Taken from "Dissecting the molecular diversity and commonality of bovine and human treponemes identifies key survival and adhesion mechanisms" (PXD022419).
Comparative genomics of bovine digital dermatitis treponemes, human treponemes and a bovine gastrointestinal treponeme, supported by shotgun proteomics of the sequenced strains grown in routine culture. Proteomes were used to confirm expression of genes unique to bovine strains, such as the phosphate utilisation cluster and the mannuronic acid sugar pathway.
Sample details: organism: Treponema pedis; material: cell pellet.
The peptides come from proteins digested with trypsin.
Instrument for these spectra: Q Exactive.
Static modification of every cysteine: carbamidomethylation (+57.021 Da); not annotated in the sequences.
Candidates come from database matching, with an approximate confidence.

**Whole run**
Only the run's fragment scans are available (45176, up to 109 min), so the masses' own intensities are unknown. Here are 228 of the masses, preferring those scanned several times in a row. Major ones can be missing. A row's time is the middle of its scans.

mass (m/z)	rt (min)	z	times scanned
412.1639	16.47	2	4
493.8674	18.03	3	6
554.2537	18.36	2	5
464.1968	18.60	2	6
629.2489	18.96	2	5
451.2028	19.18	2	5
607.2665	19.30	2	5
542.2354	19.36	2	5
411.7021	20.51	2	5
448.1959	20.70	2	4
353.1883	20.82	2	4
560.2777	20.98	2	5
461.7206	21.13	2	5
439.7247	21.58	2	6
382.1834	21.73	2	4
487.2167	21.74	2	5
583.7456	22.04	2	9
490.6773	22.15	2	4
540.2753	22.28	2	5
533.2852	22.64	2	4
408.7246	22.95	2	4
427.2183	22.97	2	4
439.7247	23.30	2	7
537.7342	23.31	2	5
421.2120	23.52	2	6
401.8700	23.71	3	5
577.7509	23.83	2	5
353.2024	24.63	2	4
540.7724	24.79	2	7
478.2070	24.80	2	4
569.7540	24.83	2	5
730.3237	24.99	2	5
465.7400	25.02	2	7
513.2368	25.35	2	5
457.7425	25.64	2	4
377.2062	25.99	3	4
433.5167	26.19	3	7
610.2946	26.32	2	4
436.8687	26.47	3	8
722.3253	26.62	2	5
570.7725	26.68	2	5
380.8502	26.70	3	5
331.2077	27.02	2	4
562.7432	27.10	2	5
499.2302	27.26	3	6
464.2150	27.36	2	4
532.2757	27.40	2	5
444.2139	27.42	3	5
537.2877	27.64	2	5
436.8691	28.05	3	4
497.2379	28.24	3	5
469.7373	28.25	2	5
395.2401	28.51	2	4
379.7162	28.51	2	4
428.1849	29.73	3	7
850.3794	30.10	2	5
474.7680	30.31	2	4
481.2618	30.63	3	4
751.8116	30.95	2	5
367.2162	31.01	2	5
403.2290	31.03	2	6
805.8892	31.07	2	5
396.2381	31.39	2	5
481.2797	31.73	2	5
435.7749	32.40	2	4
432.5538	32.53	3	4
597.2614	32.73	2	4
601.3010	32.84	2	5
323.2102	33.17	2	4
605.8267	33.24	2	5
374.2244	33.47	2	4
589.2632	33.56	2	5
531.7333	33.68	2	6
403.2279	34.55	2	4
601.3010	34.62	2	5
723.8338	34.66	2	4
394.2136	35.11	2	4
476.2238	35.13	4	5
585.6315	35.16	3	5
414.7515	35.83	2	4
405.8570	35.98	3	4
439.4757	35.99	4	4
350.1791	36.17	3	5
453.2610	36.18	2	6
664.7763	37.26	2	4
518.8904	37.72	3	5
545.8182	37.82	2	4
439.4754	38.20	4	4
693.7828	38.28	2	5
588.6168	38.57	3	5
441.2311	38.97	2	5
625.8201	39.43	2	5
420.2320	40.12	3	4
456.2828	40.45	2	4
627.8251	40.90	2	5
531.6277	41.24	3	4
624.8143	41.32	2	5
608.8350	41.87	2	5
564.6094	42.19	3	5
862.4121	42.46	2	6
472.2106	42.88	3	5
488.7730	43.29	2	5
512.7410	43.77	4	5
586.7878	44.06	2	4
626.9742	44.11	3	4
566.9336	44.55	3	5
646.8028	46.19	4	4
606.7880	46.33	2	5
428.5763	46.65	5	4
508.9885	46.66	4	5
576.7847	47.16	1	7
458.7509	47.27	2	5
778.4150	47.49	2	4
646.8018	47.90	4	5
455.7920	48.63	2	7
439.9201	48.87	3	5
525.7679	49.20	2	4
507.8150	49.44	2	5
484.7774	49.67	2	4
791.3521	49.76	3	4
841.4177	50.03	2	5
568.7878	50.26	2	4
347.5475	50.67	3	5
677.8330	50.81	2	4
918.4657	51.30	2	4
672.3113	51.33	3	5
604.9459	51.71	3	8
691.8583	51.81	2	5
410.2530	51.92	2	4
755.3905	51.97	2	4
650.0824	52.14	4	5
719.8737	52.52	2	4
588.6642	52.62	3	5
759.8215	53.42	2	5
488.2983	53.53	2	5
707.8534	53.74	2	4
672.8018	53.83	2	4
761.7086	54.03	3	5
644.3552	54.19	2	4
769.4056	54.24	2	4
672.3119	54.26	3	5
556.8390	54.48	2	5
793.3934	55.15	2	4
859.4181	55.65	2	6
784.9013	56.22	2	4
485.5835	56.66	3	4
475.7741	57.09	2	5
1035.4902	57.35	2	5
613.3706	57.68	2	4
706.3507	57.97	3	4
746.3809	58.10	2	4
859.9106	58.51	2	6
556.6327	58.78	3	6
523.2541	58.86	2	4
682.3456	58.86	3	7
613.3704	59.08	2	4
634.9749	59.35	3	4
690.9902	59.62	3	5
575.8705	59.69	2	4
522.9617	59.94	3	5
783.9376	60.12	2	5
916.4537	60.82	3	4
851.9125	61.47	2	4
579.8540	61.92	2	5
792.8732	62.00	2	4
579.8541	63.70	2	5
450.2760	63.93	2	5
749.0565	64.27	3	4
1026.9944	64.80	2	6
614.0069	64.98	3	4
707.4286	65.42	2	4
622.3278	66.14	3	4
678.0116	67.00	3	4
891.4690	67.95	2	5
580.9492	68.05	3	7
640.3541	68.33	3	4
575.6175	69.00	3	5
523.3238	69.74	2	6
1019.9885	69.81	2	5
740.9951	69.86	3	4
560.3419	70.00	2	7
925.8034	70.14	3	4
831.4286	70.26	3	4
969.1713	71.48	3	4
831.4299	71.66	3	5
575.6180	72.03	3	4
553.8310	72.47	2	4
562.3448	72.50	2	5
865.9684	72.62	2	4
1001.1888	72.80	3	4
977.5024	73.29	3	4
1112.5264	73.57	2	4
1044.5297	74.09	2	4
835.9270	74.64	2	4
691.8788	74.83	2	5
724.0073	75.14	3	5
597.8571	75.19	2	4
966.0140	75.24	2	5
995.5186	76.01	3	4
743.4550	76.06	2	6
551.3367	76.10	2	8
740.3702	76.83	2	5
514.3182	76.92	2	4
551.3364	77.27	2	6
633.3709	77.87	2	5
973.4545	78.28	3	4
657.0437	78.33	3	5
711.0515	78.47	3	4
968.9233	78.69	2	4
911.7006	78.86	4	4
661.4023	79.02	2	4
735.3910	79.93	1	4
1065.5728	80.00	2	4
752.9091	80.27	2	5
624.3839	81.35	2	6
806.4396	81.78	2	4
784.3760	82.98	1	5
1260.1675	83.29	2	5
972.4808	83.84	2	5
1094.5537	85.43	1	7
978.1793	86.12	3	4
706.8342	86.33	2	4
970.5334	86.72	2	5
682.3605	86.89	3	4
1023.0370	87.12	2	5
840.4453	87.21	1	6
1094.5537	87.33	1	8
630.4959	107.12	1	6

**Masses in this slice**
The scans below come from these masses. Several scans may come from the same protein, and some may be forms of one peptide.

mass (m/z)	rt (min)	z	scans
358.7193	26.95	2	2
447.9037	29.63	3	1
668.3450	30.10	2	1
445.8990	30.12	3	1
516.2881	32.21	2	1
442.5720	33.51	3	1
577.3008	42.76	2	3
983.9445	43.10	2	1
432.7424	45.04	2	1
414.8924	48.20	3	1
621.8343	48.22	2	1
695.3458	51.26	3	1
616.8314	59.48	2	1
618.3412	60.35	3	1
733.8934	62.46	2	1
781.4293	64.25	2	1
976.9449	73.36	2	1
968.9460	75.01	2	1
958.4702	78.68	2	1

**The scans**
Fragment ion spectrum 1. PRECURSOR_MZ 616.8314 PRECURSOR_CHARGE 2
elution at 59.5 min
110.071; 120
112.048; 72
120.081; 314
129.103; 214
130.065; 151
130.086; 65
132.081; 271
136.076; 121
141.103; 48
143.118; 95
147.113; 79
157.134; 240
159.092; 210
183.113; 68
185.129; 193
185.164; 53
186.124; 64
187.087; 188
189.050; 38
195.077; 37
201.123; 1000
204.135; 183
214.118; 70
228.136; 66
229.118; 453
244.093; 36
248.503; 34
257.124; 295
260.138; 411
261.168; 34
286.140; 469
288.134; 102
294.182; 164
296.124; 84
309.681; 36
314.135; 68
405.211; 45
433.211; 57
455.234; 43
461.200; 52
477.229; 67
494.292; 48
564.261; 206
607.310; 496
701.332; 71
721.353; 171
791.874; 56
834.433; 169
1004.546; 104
Candidate: DLGLLNPSEFK
ID confidence: 0.99
Source protein: Aspartate--tRNA(Asp/Asn) ligase (aspS, S6A155, Treponema pedis)
Assigned peaks:
mz,ion
201.123,a2
607.310,y5
286.140,b3
229.118,b2
120.081,immonium F
129.103,y1-H2O
721.353,y6
834.433,y7
294.182,y2
1004.546,y9
296.124,int(PSE-H2O)
147.113,y1
314.135,int(PSE)
228.136,int(LN)
130.086,y1-NH3
461.200,int(PSEF)
405.211,y3-H2O

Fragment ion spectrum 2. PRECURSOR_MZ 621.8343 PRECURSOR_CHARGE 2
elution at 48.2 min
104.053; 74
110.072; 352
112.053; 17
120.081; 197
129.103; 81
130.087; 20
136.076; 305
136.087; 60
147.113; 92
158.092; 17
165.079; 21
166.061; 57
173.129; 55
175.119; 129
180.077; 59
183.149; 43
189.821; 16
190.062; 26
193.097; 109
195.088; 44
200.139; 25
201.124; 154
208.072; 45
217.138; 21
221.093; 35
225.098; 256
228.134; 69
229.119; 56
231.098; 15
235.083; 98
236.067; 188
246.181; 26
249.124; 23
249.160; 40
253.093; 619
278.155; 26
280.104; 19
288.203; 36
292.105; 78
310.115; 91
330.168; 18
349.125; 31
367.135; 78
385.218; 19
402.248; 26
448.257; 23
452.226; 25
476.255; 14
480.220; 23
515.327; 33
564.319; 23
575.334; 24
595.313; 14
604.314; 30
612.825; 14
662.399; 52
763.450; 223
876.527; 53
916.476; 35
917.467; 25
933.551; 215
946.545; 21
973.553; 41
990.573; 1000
Candidate: DHGGITFLNLR
ID confidence: 0.99
Source protein: Aspartate--tRNA(Asp/Asn) ligase (aspS, S6A155, Treponema pedis)
Assigned peaks:
mz,ion
990.573,y9
253.093,b2
110.072,immonium H
225.098,a2
763.450,y6
933.551,y8
120.081,immonium F
175.119,y1
235.083,b2-H2O
310.115,b3
292.105,b3-H2O
367.135,b4
228.134,int(LN)
876.527,y7
662.399,y5
195.088,int(HG)
973.553,y9-NH3
288.203,y2
515.327,y4
349.125,b4-H2O
402.248,y3
200.139,int(LN-CO)
452.226,a5
249.124,int(TF)
480.220,b5
564.319,y10 2+
385.218,y3-NH3
158.092,y1-NH3
612.825,prec-H2O 2+

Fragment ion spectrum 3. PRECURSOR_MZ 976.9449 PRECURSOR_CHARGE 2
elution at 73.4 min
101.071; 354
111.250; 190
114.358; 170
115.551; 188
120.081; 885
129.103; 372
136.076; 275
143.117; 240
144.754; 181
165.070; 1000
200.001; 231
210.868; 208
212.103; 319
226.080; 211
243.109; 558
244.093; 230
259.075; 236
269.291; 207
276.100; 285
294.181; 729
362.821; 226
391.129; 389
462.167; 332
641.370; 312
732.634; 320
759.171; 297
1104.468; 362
Candidate: M[Oxidation]QDASFMAELGDFTVFK
ID confidence: 0.90
Source protein: Aspartate--tRNA(Asp/Asn) ligase (aspS, S6A155, Treponema pedis)
Assigned peaks:
mz,ion
120.081,immonium F
294.181,y2
391.129,b3
129.103,y1-H2O
101.071,immonium Q
462.167,b4
212.103,b2-CH4SO
641.370,y5
276.100,b2
259.075,b2-NH3

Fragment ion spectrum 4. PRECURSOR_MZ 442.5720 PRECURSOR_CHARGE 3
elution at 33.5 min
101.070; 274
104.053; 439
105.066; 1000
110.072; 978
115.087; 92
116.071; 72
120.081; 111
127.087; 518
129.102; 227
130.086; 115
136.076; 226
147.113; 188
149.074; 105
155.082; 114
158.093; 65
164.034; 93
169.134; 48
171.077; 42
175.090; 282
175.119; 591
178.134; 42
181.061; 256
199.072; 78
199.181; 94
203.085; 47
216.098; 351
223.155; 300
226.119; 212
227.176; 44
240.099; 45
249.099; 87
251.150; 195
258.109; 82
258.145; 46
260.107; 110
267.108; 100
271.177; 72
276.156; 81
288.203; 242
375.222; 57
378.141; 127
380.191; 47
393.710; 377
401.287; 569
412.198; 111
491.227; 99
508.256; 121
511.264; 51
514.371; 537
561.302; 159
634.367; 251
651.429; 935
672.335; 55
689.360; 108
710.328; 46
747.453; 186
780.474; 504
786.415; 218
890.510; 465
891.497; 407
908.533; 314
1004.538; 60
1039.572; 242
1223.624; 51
Candidate: SQAMQEHIILR
ID confidence: 0.99
Source protein: Aspartate--tRNA(Asp/Asn) ligase (aspS, S6A155, Treponema pedis)
Assigned peaks:
mz,ion
110.072,immonium H
651.429,y5
175.119,y1
401.287,y3
514.371,y4
780.474,y6
104.053,immonium M
891.497,y7-NH3
216.098,b2
908.533,y7
223.155,int(HI-CO)
175.090,int(AM-CO)
101.070,immonium Q
288.203,y2
1039.572,y8
251.150,int(HI)
508.256,int(QEHI)
260.107,int(MQ)
267.108,int(EH)
199.181,int(II-CO)
249.099,int(EH-H2O)
258.109,int(QE)
199.072,b2-NH3
271.177,y2-NH3
158.093,y1-NH3
203.085,int(AM)
380.191,int(EHI)
240.099,int(QE-H2O)
227.176,int(II)
Probably mixed in: VPQWVEK, charge 2, m/z 443.25; its peaks: y1 147.113, y2 276.156, y3 375.222, b4 511.264, y4 561.302, y5 689.360, y6 786.415

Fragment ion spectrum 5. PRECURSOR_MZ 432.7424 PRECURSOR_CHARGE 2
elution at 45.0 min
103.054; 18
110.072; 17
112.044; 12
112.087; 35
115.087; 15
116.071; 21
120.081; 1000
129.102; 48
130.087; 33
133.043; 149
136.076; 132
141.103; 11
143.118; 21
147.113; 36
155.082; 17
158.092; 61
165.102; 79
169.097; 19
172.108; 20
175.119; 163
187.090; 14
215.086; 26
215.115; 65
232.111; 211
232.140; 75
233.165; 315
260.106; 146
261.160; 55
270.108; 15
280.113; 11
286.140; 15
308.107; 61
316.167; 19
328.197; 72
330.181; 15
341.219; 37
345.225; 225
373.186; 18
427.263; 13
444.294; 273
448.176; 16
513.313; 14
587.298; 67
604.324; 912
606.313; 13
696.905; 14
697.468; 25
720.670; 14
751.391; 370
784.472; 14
Candidate: LFCVLGR
ID confidence: 0.99
Source protein: Undecaprenyl-diphosphatase (uppP, S6A869, Treponema pedis)
Assigned peaks:
mz,ion
120.081,immonium F
604.324,y5
751.391,y6
233.165,a2
444.294,y4
345.225,y3
232.111,int(CV-CO)
175.119,y1
133.043,immonium C(cam)
260.106,int(CV)
232.140,y2
328.197,y3-NH3
587.298,y5-NH3
215.115,y2-NH3
158.092,y1-NH3
308.107,int(FC)
261.160,b2
112.087,immonium R-NH3
427.263,y4-NH3
280.113,int(FC-CO)

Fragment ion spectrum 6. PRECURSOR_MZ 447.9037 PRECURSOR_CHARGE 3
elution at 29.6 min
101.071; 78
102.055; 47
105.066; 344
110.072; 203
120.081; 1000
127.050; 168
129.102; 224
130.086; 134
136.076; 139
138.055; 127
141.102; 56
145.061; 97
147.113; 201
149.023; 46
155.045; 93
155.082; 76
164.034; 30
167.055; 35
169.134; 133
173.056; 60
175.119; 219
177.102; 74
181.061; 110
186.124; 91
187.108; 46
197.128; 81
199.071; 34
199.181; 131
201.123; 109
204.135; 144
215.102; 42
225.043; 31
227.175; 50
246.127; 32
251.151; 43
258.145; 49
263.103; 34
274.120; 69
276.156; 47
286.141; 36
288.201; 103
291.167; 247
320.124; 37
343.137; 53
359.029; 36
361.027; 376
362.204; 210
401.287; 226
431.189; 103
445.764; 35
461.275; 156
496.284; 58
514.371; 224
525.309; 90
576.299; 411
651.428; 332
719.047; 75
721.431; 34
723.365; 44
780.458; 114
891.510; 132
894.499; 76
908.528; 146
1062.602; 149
Relative to scan 4, this peptide measures about 16.00 Da heavier. Recurring here: scan 4's y1, y2, y3, y4, y5, y6 and y7.
Candidate: SQAM[Oxidation]QEHIILR
ID confidence: 0.98
Source protein: Aspartate--tRNA(Asp/Asn) ligase (aspS, S6A155, Treponema pedis)
Assigned peaks:
mz,ion
651.428,y5
401.287,y3
514.371,y4
175.119,y1
110.072,immonium H
1062.602,y9-CH4SO
908.528,y7
891.510,y7-NH3
780.458,y6
288.201,y2
101.071,immonium Q
102.055,immonium E
445.764,y7-H2O 2+
199.071,b2-NH3

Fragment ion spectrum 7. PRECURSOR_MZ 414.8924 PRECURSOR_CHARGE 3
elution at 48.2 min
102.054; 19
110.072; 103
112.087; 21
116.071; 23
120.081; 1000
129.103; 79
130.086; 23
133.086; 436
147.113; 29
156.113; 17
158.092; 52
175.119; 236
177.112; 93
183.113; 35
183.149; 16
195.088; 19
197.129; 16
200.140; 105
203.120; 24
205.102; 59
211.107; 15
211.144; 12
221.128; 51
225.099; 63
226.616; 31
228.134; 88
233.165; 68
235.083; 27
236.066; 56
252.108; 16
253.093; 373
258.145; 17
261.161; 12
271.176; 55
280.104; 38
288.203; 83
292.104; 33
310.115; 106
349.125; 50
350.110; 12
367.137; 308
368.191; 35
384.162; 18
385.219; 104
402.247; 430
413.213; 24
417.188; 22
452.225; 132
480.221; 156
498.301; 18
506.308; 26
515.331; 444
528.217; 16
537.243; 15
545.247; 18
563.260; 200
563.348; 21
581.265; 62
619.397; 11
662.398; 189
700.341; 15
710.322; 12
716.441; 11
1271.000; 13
Same neutral mass as scan 2, at another charge and at about the same time. Recurring here: scan 2's b3, b4, b5, y1, y2, y3, y4 and y5.
Candidate: DHGGITFLNLR
ID confidence: 0.99
Source protein: Aspartate--tRNA(Asp/Asn) ligase (aspS, S6A155, Treponema pedis)
Assigned peaks:
mz,ion
120.081,immonium F
515.331,y4
402.247,y3
253.093,b2
367.137,b4
175.119,y1
563.260,b6-H2O
662.398,y5
480.221,b5
452.225,a5
310.115,b3
200.140,int(LN-CO)
385.219,y3-NH3
110.072,immonium H
228.134,int(LN)
288.203,y2
233.165,int(FL-CO)
225.099,a2
581.265,b6
271.176,y2-NH3
158.092,y1-NH3
349.125,b4-H2O
292.104,b3-H2O
235.083,b2-H2O
112.087,immonium R-NH3
195.088,int(HG)
498.301,y4-NH3
252.108,int(HGG)
710.322,b7-H2O
261.161,int(FL)

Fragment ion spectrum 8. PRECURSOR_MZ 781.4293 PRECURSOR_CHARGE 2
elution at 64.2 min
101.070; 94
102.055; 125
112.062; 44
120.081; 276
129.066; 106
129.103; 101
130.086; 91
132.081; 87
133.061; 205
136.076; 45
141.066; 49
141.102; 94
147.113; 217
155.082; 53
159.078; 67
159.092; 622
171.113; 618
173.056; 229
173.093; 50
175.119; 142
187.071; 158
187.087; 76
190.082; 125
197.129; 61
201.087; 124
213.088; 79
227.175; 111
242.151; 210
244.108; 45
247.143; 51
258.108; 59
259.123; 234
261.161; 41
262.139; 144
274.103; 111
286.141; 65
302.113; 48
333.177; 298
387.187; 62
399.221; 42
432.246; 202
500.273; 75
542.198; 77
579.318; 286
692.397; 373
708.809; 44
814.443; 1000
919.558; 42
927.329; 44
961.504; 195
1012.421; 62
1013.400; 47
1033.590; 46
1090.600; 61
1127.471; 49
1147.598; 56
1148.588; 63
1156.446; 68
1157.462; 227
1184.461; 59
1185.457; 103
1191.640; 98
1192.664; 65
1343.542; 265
Candidate: LGAETGDLILFVADK
ID confidence: 0.99
Source protein: Aspartate--tRNA(Asp/Asn) ligase (aspS, S6A155, Treponema pedis)
Assigned peaks:
mz,ion
171.113,b2
692.397,y6
333.177,y3
579.318,y5
120.081,immonium F
147.113,y1
242.151,b3
432.246,y4
262.139,y2
102.055,immonium E
274.103,int(TGD)
129.103,y1-H2O
130.086,y1-NH3
286.141,int(GDL)
387.187,int(TGDL)
258.108,int(GAE)
1033.590,y9
399.221,int(GDLI)

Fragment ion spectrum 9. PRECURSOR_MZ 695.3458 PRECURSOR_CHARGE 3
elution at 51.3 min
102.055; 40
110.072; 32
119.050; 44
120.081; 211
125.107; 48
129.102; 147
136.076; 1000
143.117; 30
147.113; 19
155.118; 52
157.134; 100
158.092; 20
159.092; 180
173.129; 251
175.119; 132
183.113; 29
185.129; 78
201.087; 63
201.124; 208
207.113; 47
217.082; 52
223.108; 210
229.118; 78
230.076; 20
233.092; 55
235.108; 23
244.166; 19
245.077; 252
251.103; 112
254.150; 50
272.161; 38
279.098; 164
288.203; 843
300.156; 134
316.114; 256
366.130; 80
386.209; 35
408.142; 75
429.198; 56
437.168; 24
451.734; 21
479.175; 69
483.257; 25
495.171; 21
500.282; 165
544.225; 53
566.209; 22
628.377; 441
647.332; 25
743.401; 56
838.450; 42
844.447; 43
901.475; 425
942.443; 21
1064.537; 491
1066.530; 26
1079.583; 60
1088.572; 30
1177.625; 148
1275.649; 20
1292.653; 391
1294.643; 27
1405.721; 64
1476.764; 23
Candidate: LSYDEAIDLYGTDKPDLR
ID confidence: 0.99
Source protein: Aspartate--tRNA(Asp/Asn) ligase (aspS, S6A155, Treponema pedis)
Assigned peaks:
mz,ion
136.076,immonium Y
288.203,y2
1064.537,y9
628.377,y5
901.475,y8
1292.653,y11
316.114,int(DEA)
245.077,int(DE)
173.129,a2
223.108,int(SY-CO)
201.124,b2
500.282,y4
279.098,int(YD)
1177.625,y10
300.156,int(AID)
175.119,y1
251.103,int(SY)
157.134,int(AI-CO)
366.130,int(SYD)
229.118,int(ID)
185.129,int(AI)
408.142,int(YDE)
479.175,int(YDEA)
1405.721,y12
201.087,int(EA)
429.198,int(DEAI)
743.401,y6
233.092,int(SY-H2O)
217.082,int(TD)
844.447,y7
102.055,immonium E
386.209,y3-NH3
183.113,b2-H2O
483.257,y4-NH3
437.168,int(YGTD)
1476.764,y13
495.171,int(SYDE)
942.443,y16 2+
158.092,y1-NH3

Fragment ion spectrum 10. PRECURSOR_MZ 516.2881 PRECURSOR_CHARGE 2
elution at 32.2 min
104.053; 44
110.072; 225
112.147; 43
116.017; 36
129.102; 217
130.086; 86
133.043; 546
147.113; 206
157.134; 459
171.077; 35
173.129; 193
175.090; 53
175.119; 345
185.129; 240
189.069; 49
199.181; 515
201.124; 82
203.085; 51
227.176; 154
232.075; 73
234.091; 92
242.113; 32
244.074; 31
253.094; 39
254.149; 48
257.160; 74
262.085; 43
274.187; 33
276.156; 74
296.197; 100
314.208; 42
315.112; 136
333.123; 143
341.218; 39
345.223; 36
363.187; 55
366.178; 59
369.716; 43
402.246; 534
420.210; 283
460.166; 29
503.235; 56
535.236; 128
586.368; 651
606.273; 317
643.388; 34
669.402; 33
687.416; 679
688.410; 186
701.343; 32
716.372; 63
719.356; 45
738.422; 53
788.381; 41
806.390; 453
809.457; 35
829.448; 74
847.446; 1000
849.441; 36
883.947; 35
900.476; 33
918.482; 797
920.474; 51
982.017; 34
Candidate: IACTALGAVR
ID confidence: 0.70
Alternatives: LACTALGAVR (confidence 0.25)
Source protein: Aspartate--tRNA(Asp/Asn) ligase (aspS, S6A155, Treponema pedis)
Assigned peaks, taking the likeliest candidate:
mz,ion
847.446,y8
918.482,y9
687.416,y7
586.368,y6
133.043,immonium C(cam)
402.246,y4
157.134,a2
175.119,y1
185.129,b2
333.123,int(ACT)
315.112,int(ACT-H2O)
234.091,int(CT-CO)
257.160,y2-NH3
232.075,int(AC)
262.085,int(CT)
341.218,int(LGAV)
345.223,y3
274.187,y2
669.402,y7-H2O
900.476,y9-H2O
244.074,int(CT-H2O)

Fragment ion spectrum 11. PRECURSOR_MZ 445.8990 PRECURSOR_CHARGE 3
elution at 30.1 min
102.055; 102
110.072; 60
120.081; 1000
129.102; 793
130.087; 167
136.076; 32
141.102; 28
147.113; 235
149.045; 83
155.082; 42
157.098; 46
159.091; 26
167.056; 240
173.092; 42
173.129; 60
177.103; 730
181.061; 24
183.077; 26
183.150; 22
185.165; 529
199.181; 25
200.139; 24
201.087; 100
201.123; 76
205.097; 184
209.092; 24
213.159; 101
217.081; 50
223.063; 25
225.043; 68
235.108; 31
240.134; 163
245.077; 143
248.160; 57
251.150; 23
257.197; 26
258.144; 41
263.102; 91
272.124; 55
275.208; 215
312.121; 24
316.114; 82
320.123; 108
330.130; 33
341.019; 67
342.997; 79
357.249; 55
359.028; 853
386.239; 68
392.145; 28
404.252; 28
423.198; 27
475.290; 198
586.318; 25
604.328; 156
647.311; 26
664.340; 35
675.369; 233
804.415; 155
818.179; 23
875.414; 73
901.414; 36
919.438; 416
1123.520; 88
Candidate: IVGFDEAEAEKK
ID confidence: 0.99
Source protein: Aspartate--tRNA(Asp/Asn) ligase (aspS, S6A155, Treponema pedis)
Assigned peaks:
mz,ion
120.081,immonium F
129.102,y1-H2O
177.103,int(GF-CO)
185.165,a2
919.438,y8
147.113,y1
675.369,y6
275.208,y2
475.290,y4
205.097,int(GF)
130.087,y1-NH3
240.134,int(EK-H2O)
604.328,y5
804.415,y7
245.077,int(DE)
320.123,int(GFD)
102.055,immonium E
213.159,b2
201.087,int(EA)
263.102,int(FD)
1123.520,y10
316.114,int(DEA)
386.239,y3-H2O
272.124,int(AEA)
217.081,int(DE-CO)
157.098,int(VG)
173.092,int(EA-CO)
258.144,int(EK)
901.414,y8-H2O
330.130,int(EAE)
235.108,int(FD-CO)
392.145,int(FDE)
404.252,y3
183.077,int(EA-H2O)
257.197,y2-H2O
586.318,y5-H2O
312.121,int(EAE-H2O)

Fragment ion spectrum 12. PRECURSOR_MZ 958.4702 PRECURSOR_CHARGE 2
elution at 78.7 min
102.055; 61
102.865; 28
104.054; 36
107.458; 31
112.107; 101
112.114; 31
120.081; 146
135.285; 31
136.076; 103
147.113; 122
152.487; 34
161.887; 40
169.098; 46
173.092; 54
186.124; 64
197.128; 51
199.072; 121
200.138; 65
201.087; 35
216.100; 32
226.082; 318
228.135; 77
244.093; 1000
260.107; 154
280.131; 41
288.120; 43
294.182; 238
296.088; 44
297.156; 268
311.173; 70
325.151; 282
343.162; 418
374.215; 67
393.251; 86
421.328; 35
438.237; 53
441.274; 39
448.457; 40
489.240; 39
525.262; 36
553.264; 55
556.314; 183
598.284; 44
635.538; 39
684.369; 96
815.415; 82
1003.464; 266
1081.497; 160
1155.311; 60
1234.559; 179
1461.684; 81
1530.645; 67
Candidate: ENVLNLTEGMMQYVFK
ID confidence: 0.99
Source protein: Aspartate--tRNA(Asp/Asn) ligase (aspS, S6A155, Treponema pedis)
Assigned peaks:
mz,ion
244.093,b2
343.162,b3
226.082,b2-H2O
325.151,b3-H2O
1003.464,y8
294.182,y2
556.314,y4
260.107,int(MQ)
120.081,immonium F
147.113,y1
136.076,immonium Y
684.369,y5
393.251,y3
815.415,y6
228.135,int(LN)
200.138,int(LN-CO)
102.055,a1
553.264,b5-NH3
438.237,b4-H2O
288.120,int(TEG)
104.054,immonium M
216.100,a2

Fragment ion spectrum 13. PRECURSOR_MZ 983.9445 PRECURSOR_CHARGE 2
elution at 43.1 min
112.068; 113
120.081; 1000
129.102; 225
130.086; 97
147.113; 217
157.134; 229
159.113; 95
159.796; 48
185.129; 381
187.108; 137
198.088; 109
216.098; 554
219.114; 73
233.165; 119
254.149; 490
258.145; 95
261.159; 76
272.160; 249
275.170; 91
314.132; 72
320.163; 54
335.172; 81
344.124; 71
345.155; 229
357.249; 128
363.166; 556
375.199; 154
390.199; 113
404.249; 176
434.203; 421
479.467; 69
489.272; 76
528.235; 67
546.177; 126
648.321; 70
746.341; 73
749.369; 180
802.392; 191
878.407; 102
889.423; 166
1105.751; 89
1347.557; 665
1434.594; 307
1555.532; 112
Candidate: NTFAVSPMDDSPSEVDQK
ID confidence: 0.99
Source protein: Aspartate--tRNA(Asp/Asn) ligase (aspS, S6A155, Treponema pedis)
Assigned peaks:
mz,ion
120.081,immonium F
1347.557,y12
363.166,b3
216.098,b2
434.203,b4
1434.594,y13
345.155,b3-H2O
129.102,y1-H2O
147.113,y1
802.392,y7
889.423,y8
187.108,int(VS)
390.199,y3
198.088,b2-H2O
130.086,y1-NH3
159.113,int(VS-CO)
258.145,y2-NH3
275.170,y2
335.172,a3
489.272,y4
219.114,int(FA)
314.132,int(PSE)
320.163,int(TFA)

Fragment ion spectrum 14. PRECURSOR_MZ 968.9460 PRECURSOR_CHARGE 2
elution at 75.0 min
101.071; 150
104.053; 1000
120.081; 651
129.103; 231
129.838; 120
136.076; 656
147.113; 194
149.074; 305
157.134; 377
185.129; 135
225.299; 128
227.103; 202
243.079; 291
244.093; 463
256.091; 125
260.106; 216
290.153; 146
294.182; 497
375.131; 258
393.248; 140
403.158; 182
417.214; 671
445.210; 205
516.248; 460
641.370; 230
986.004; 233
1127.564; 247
Relative to scan 3, the neutral mass is about 16.00 Da lighter. Shared peaks include scan 3's y2 and y5. Moved by the same mass: that scan's b2 to 260.106, b3 to 375.131.
Candidate: MQDASFMAELGDFTVFK
ID confidence: 0.90
Source protein: Aspartate--tRNA(Asp/Asn) ligase (aspS, S6A155, Treponema pedis)
Assigned peaks:
mz,ion
104.053,immonium M
120.081,immonium F
294.182,y2
244.093,int(QD)
243.079,b2-NH3
375.131,b3
129.103,y1-H2O
641.370,y5
260.106,b2
445.210,int(MAEL)
147.113,y1
101.071,immonium Q
393.248,y3

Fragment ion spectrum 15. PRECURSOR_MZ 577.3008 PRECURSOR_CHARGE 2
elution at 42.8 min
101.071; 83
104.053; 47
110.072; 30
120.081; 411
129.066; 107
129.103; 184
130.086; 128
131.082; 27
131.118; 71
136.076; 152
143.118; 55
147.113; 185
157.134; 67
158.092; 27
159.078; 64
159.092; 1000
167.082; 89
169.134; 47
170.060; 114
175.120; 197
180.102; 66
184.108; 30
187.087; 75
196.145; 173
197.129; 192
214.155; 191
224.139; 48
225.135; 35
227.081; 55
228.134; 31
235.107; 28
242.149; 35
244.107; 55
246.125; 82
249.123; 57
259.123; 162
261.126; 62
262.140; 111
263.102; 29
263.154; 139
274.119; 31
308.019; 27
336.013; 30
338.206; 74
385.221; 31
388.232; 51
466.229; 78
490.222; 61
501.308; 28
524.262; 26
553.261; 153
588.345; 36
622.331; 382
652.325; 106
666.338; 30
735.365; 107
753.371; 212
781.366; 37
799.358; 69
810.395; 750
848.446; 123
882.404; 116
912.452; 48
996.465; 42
Candidate: QILM[Oxidation]VSGFDK
ID confidence: 0.70
Alternatives: QLLM[Oxidation]VSGFDK (confidence 0.25)
Source protein: Aspartate--tRNA(Asp/Asn) ligase (aspS, S6A155, Treponema pedis)
Assigned peaks, taking the likeliest candidate:
mz,ion
120.081,immonium F
214.155,a2
147.113,y1
129.103,y1-H2O
553.261,y5
130.086,y1-NH3
848.446,y8-CH4SO
262.140,y2
735.365,y7-CH4SO
652.325,y6
101.071,a1
466.229,y4
338.206,b3-NH3
799.358,y7
224.139,b2-H2O
912.452,y8
104.053,immonium M
781.366,y7-H2O
242.149,b2

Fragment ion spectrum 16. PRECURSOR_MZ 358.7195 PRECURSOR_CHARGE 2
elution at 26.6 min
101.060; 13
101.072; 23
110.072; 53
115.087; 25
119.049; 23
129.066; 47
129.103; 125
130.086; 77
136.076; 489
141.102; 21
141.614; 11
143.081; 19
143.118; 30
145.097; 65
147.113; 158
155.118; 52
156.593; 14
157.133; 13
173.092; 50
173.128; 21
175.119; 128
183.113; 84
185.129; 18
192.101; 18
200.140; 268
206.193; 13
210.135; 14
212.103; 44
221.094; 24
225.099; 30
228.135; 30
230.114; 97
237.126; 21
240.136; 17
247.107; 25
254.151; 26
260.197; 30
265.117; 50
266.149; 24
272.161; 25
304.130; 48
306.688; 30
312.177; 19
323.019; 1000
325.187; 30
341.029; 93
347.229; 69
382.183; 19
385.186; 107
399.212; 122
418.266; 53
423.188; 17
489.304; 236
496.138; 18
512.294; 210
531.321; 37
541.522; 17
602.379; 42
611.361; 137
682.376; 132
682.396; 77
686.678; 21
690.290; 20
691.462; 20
Candidate: NLAASLK
ID confidence: 0.99
Source protein: Aspartate--tRNA(Asp/Asn) ligase (aspS, S6A155, Treponema pedis)
Assigned peaks:
mz,ion
200.140,a2
489.304,y5
147.113,y1
129.103,y1-H2O
130.086,y1-NH3
347.229,y3
418.266,y4
260.197,y2
228.135,b2
Probably mixed in: AGYTAVISHR, charge 3, m/z 358.86; its peaks: b2 129.066, y1 175.119, y2 312.177, y3 399.212, y4 512.294, y5 611.361, y6 682.396

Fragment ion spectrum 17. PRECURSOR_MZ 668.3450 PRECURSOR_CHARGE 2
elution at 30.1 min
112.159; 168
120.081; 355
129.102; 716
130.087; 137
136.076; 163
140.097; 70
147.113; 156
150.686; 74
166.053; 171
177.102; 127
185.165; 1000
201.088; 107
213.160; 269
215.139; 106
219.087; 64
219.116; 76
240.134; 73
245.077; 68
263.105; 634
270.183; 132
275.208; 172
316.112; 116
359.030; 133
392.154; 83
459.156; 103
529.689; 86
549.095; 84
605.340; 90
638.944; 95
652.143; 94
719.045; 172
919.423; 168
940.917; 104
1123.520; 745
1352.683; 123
The same neutral mass as scan 11, in a different charge state and at about the same time. Recurring here: scan 11's b2, y1, y2, y8 and y10.
Candidate: IVGFDEAEAEKK
ID confidence: 0.90
Source protein: Aspartate--tRNA(Asp/Asn) ligase (aspS, S6A155, Treponema pedis)
Assigned peaks:
mz,ion
185.165,a2
1123.520,y10
129.102,y1-H2O
120.081,immonium F
213.160,b2
275.208,y2
919.423,y8
147.113,y1
130.087,y1-NH3
270.183,b3
316.112,int(DEA)
201.088,int(EA)
245.077,int(DE)

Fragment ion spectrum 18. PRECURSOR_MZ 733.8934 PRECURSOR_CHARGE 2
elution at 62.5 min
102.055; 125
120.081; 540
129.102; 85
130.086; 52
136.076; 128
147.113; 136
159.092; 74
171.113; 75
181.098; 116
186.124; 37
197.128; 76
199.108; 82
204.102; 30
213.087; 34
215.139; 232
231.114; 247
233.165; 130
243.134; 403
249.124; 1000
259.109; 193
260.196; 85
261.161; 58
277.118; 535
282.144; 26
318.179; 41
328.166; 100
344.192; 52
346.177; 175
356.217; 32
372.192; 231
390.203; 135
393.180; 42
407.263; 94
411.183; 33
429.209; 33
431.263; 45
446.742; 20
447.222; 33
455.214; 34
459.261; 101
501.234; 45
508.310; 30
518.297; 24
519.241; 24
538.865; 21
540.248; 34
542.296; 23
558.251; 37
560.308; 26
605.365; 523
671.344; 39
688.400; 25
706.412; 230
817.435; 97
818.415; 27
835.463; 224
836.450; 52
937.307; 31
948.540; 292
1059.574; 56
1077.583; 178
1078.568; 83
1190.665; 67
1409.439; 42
Candidate: EFLEIETPTFIK
ID confidence: 0.99
Source protein: Aspartate--tRNA(Asp/Asn) ligase (aspS, S6A155, Treponema pedis)
Assigned peaks:
mz,ion
249.124,a2
120.081,immonium F
277.118,b2
605.365,y5
243.134,int(LE)
948.540,y8
215.139,int(LE-CO)
372.192,b3-H2O
706.412,y6
835.463,y7
259.109,b2-H2O
1077.583,y9
346.177,int(PTF)
147.113,y1
390.203,b3
233.165,int(FL-CO)
102.055,a1
181.098,int(TP-H2O)
459.261,int(PTFI)
328.166,int(PTF-H2O)
817.435,y7-H2O
407.263,y3
129.102,y1-H2O
260.196,y2
199.108,int(TP)
171.113,int(TP-CO)
1190.665,y10
261.161,int(FL)
1059.574,y9-H2O
130.086,y1-NH3
501.234,b4-H2O
447.222,int(TPTF)
356.217,int(LEI)
508.310,y4
688.400,y6-H2O
519.241,b4

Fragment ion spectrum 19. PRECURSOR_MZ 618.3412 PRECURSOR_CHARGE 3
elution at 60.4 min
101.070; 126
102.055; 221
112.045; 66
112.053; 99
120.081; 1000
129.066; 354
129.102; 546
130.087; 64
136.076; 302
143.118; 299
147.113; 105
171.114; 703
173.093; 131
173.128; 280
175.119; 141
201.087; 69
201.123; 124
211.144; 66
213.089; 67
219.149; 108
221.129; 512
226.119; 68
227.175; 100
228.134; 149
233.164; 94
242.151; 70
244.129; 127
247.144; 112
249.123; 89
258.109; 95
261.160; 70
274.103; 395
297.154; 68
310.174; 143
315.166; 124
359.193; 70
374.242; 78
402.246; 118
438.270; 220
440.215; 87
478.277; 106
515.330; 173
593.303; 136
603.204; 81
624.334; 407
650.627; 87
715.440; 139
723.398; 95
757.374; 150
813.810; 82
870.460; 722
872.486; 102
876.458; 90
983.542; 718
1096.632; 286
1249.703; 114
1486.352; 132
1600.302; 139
Against scan 8, this peptide measures about 291.16 Da heavier. Recurring here: scan 8's b2, b3 and y1. Moved by the same mass: scan 8's y3 to 624.334 (y5 here), y4 to 723.398 (y6 here).
Candidate: LGAETGDLILFVADKYK
ID confidence: 0.99
Source protein: Aspartate--tRNA(Asp/Asn) ligase (aspS, S6A155, Treponema pedis)
Assigned peaks:
mz,ion
120.081,immonium F
870.460,b9
983.542,b10
171.114,b2
129.102,y1-H2O
624.334,y5
274.103,int(TGD)
129.066,int(GA)
136.076,immonium Y
143.118,a2
1096.632,y9
102.055,immonium E
438.270,y3
757.374,b8
310.174,y2
173.093,int(AE-CO)
244.129,int(DK)
101.070,int(GA-CO)
315.166,int(ADK)
247.144,int(FV)
219.149,int(FV-CO)
147.113,y1
227.175,int(LI)
258.109,int(GAE)
723.398,y6
233.164,int(LF-CO)
374.242,int(ILF)
242.151,b3
261.160,int(LF)
201.087,int(AE)
130.087,y1-NH3

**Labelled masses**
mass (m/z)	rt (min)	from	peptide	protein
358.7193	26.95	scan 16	NLAASLK	aspS
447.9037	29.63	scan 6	SQAM[Oxidation]QEHIILR	aspS
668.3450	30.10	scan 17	IVGFDEAEAEKK	aspS
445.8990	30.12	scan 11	IVGFDEAEAEKK	aspS
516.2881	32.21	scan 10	IACTALGAVR (I or L uncertain)	aspS
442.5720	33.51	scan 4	SQAMQEHIILR	aspS
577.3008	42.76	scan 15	QILM[Oxidation]VSGFDK (I or L uncertain)	aspS
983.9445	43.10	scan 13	NTFAVSPMDDSPSEVDQK	aspS
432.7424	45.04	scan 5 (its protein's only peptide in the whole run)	LFCVLGR	uppP (rests on one peptide)
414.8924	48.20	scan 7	DHGGITFLNLR	aspS
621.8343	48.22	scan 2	DHGGITFLNLR	aspS
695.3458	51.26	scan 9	LSYDEAIDLYGTDKPDLR	aspS
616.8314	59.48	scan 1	DLGLLNPSEFK	aspS
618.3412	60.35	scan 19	LGAETGDLILFVADKYK	aspS
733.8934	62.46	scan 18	EFLEIETPTFIK	aspS
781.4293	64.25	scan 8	LGAETGDLILFVADK	aspS
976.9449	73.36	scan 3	M[Oxidation]QDASFMAELGDFTVFK	aspS
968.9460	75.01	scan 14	MQDASFMAELGDFTVFK	aspS
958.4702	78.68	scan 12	ENVLNLTEGMMQYVFK	aspS

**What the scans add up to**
- Scans 1, 2, 3, 4, 6, 7, 8, 9, 10, 11, 12, 13, 14, 15, 16, 17, 18 and 19: 14 peptides of Aspartate--tRNA(Asp/Asn) ligase (aspS, S6A155, Treponema pedis). These scans cover residues 33-43, 63-69, 138-148, 163-174, 206-215, 249-264, 278-295, 300-316, 386-412, 418-428, 505-516 and 560-577 of its 588 residues.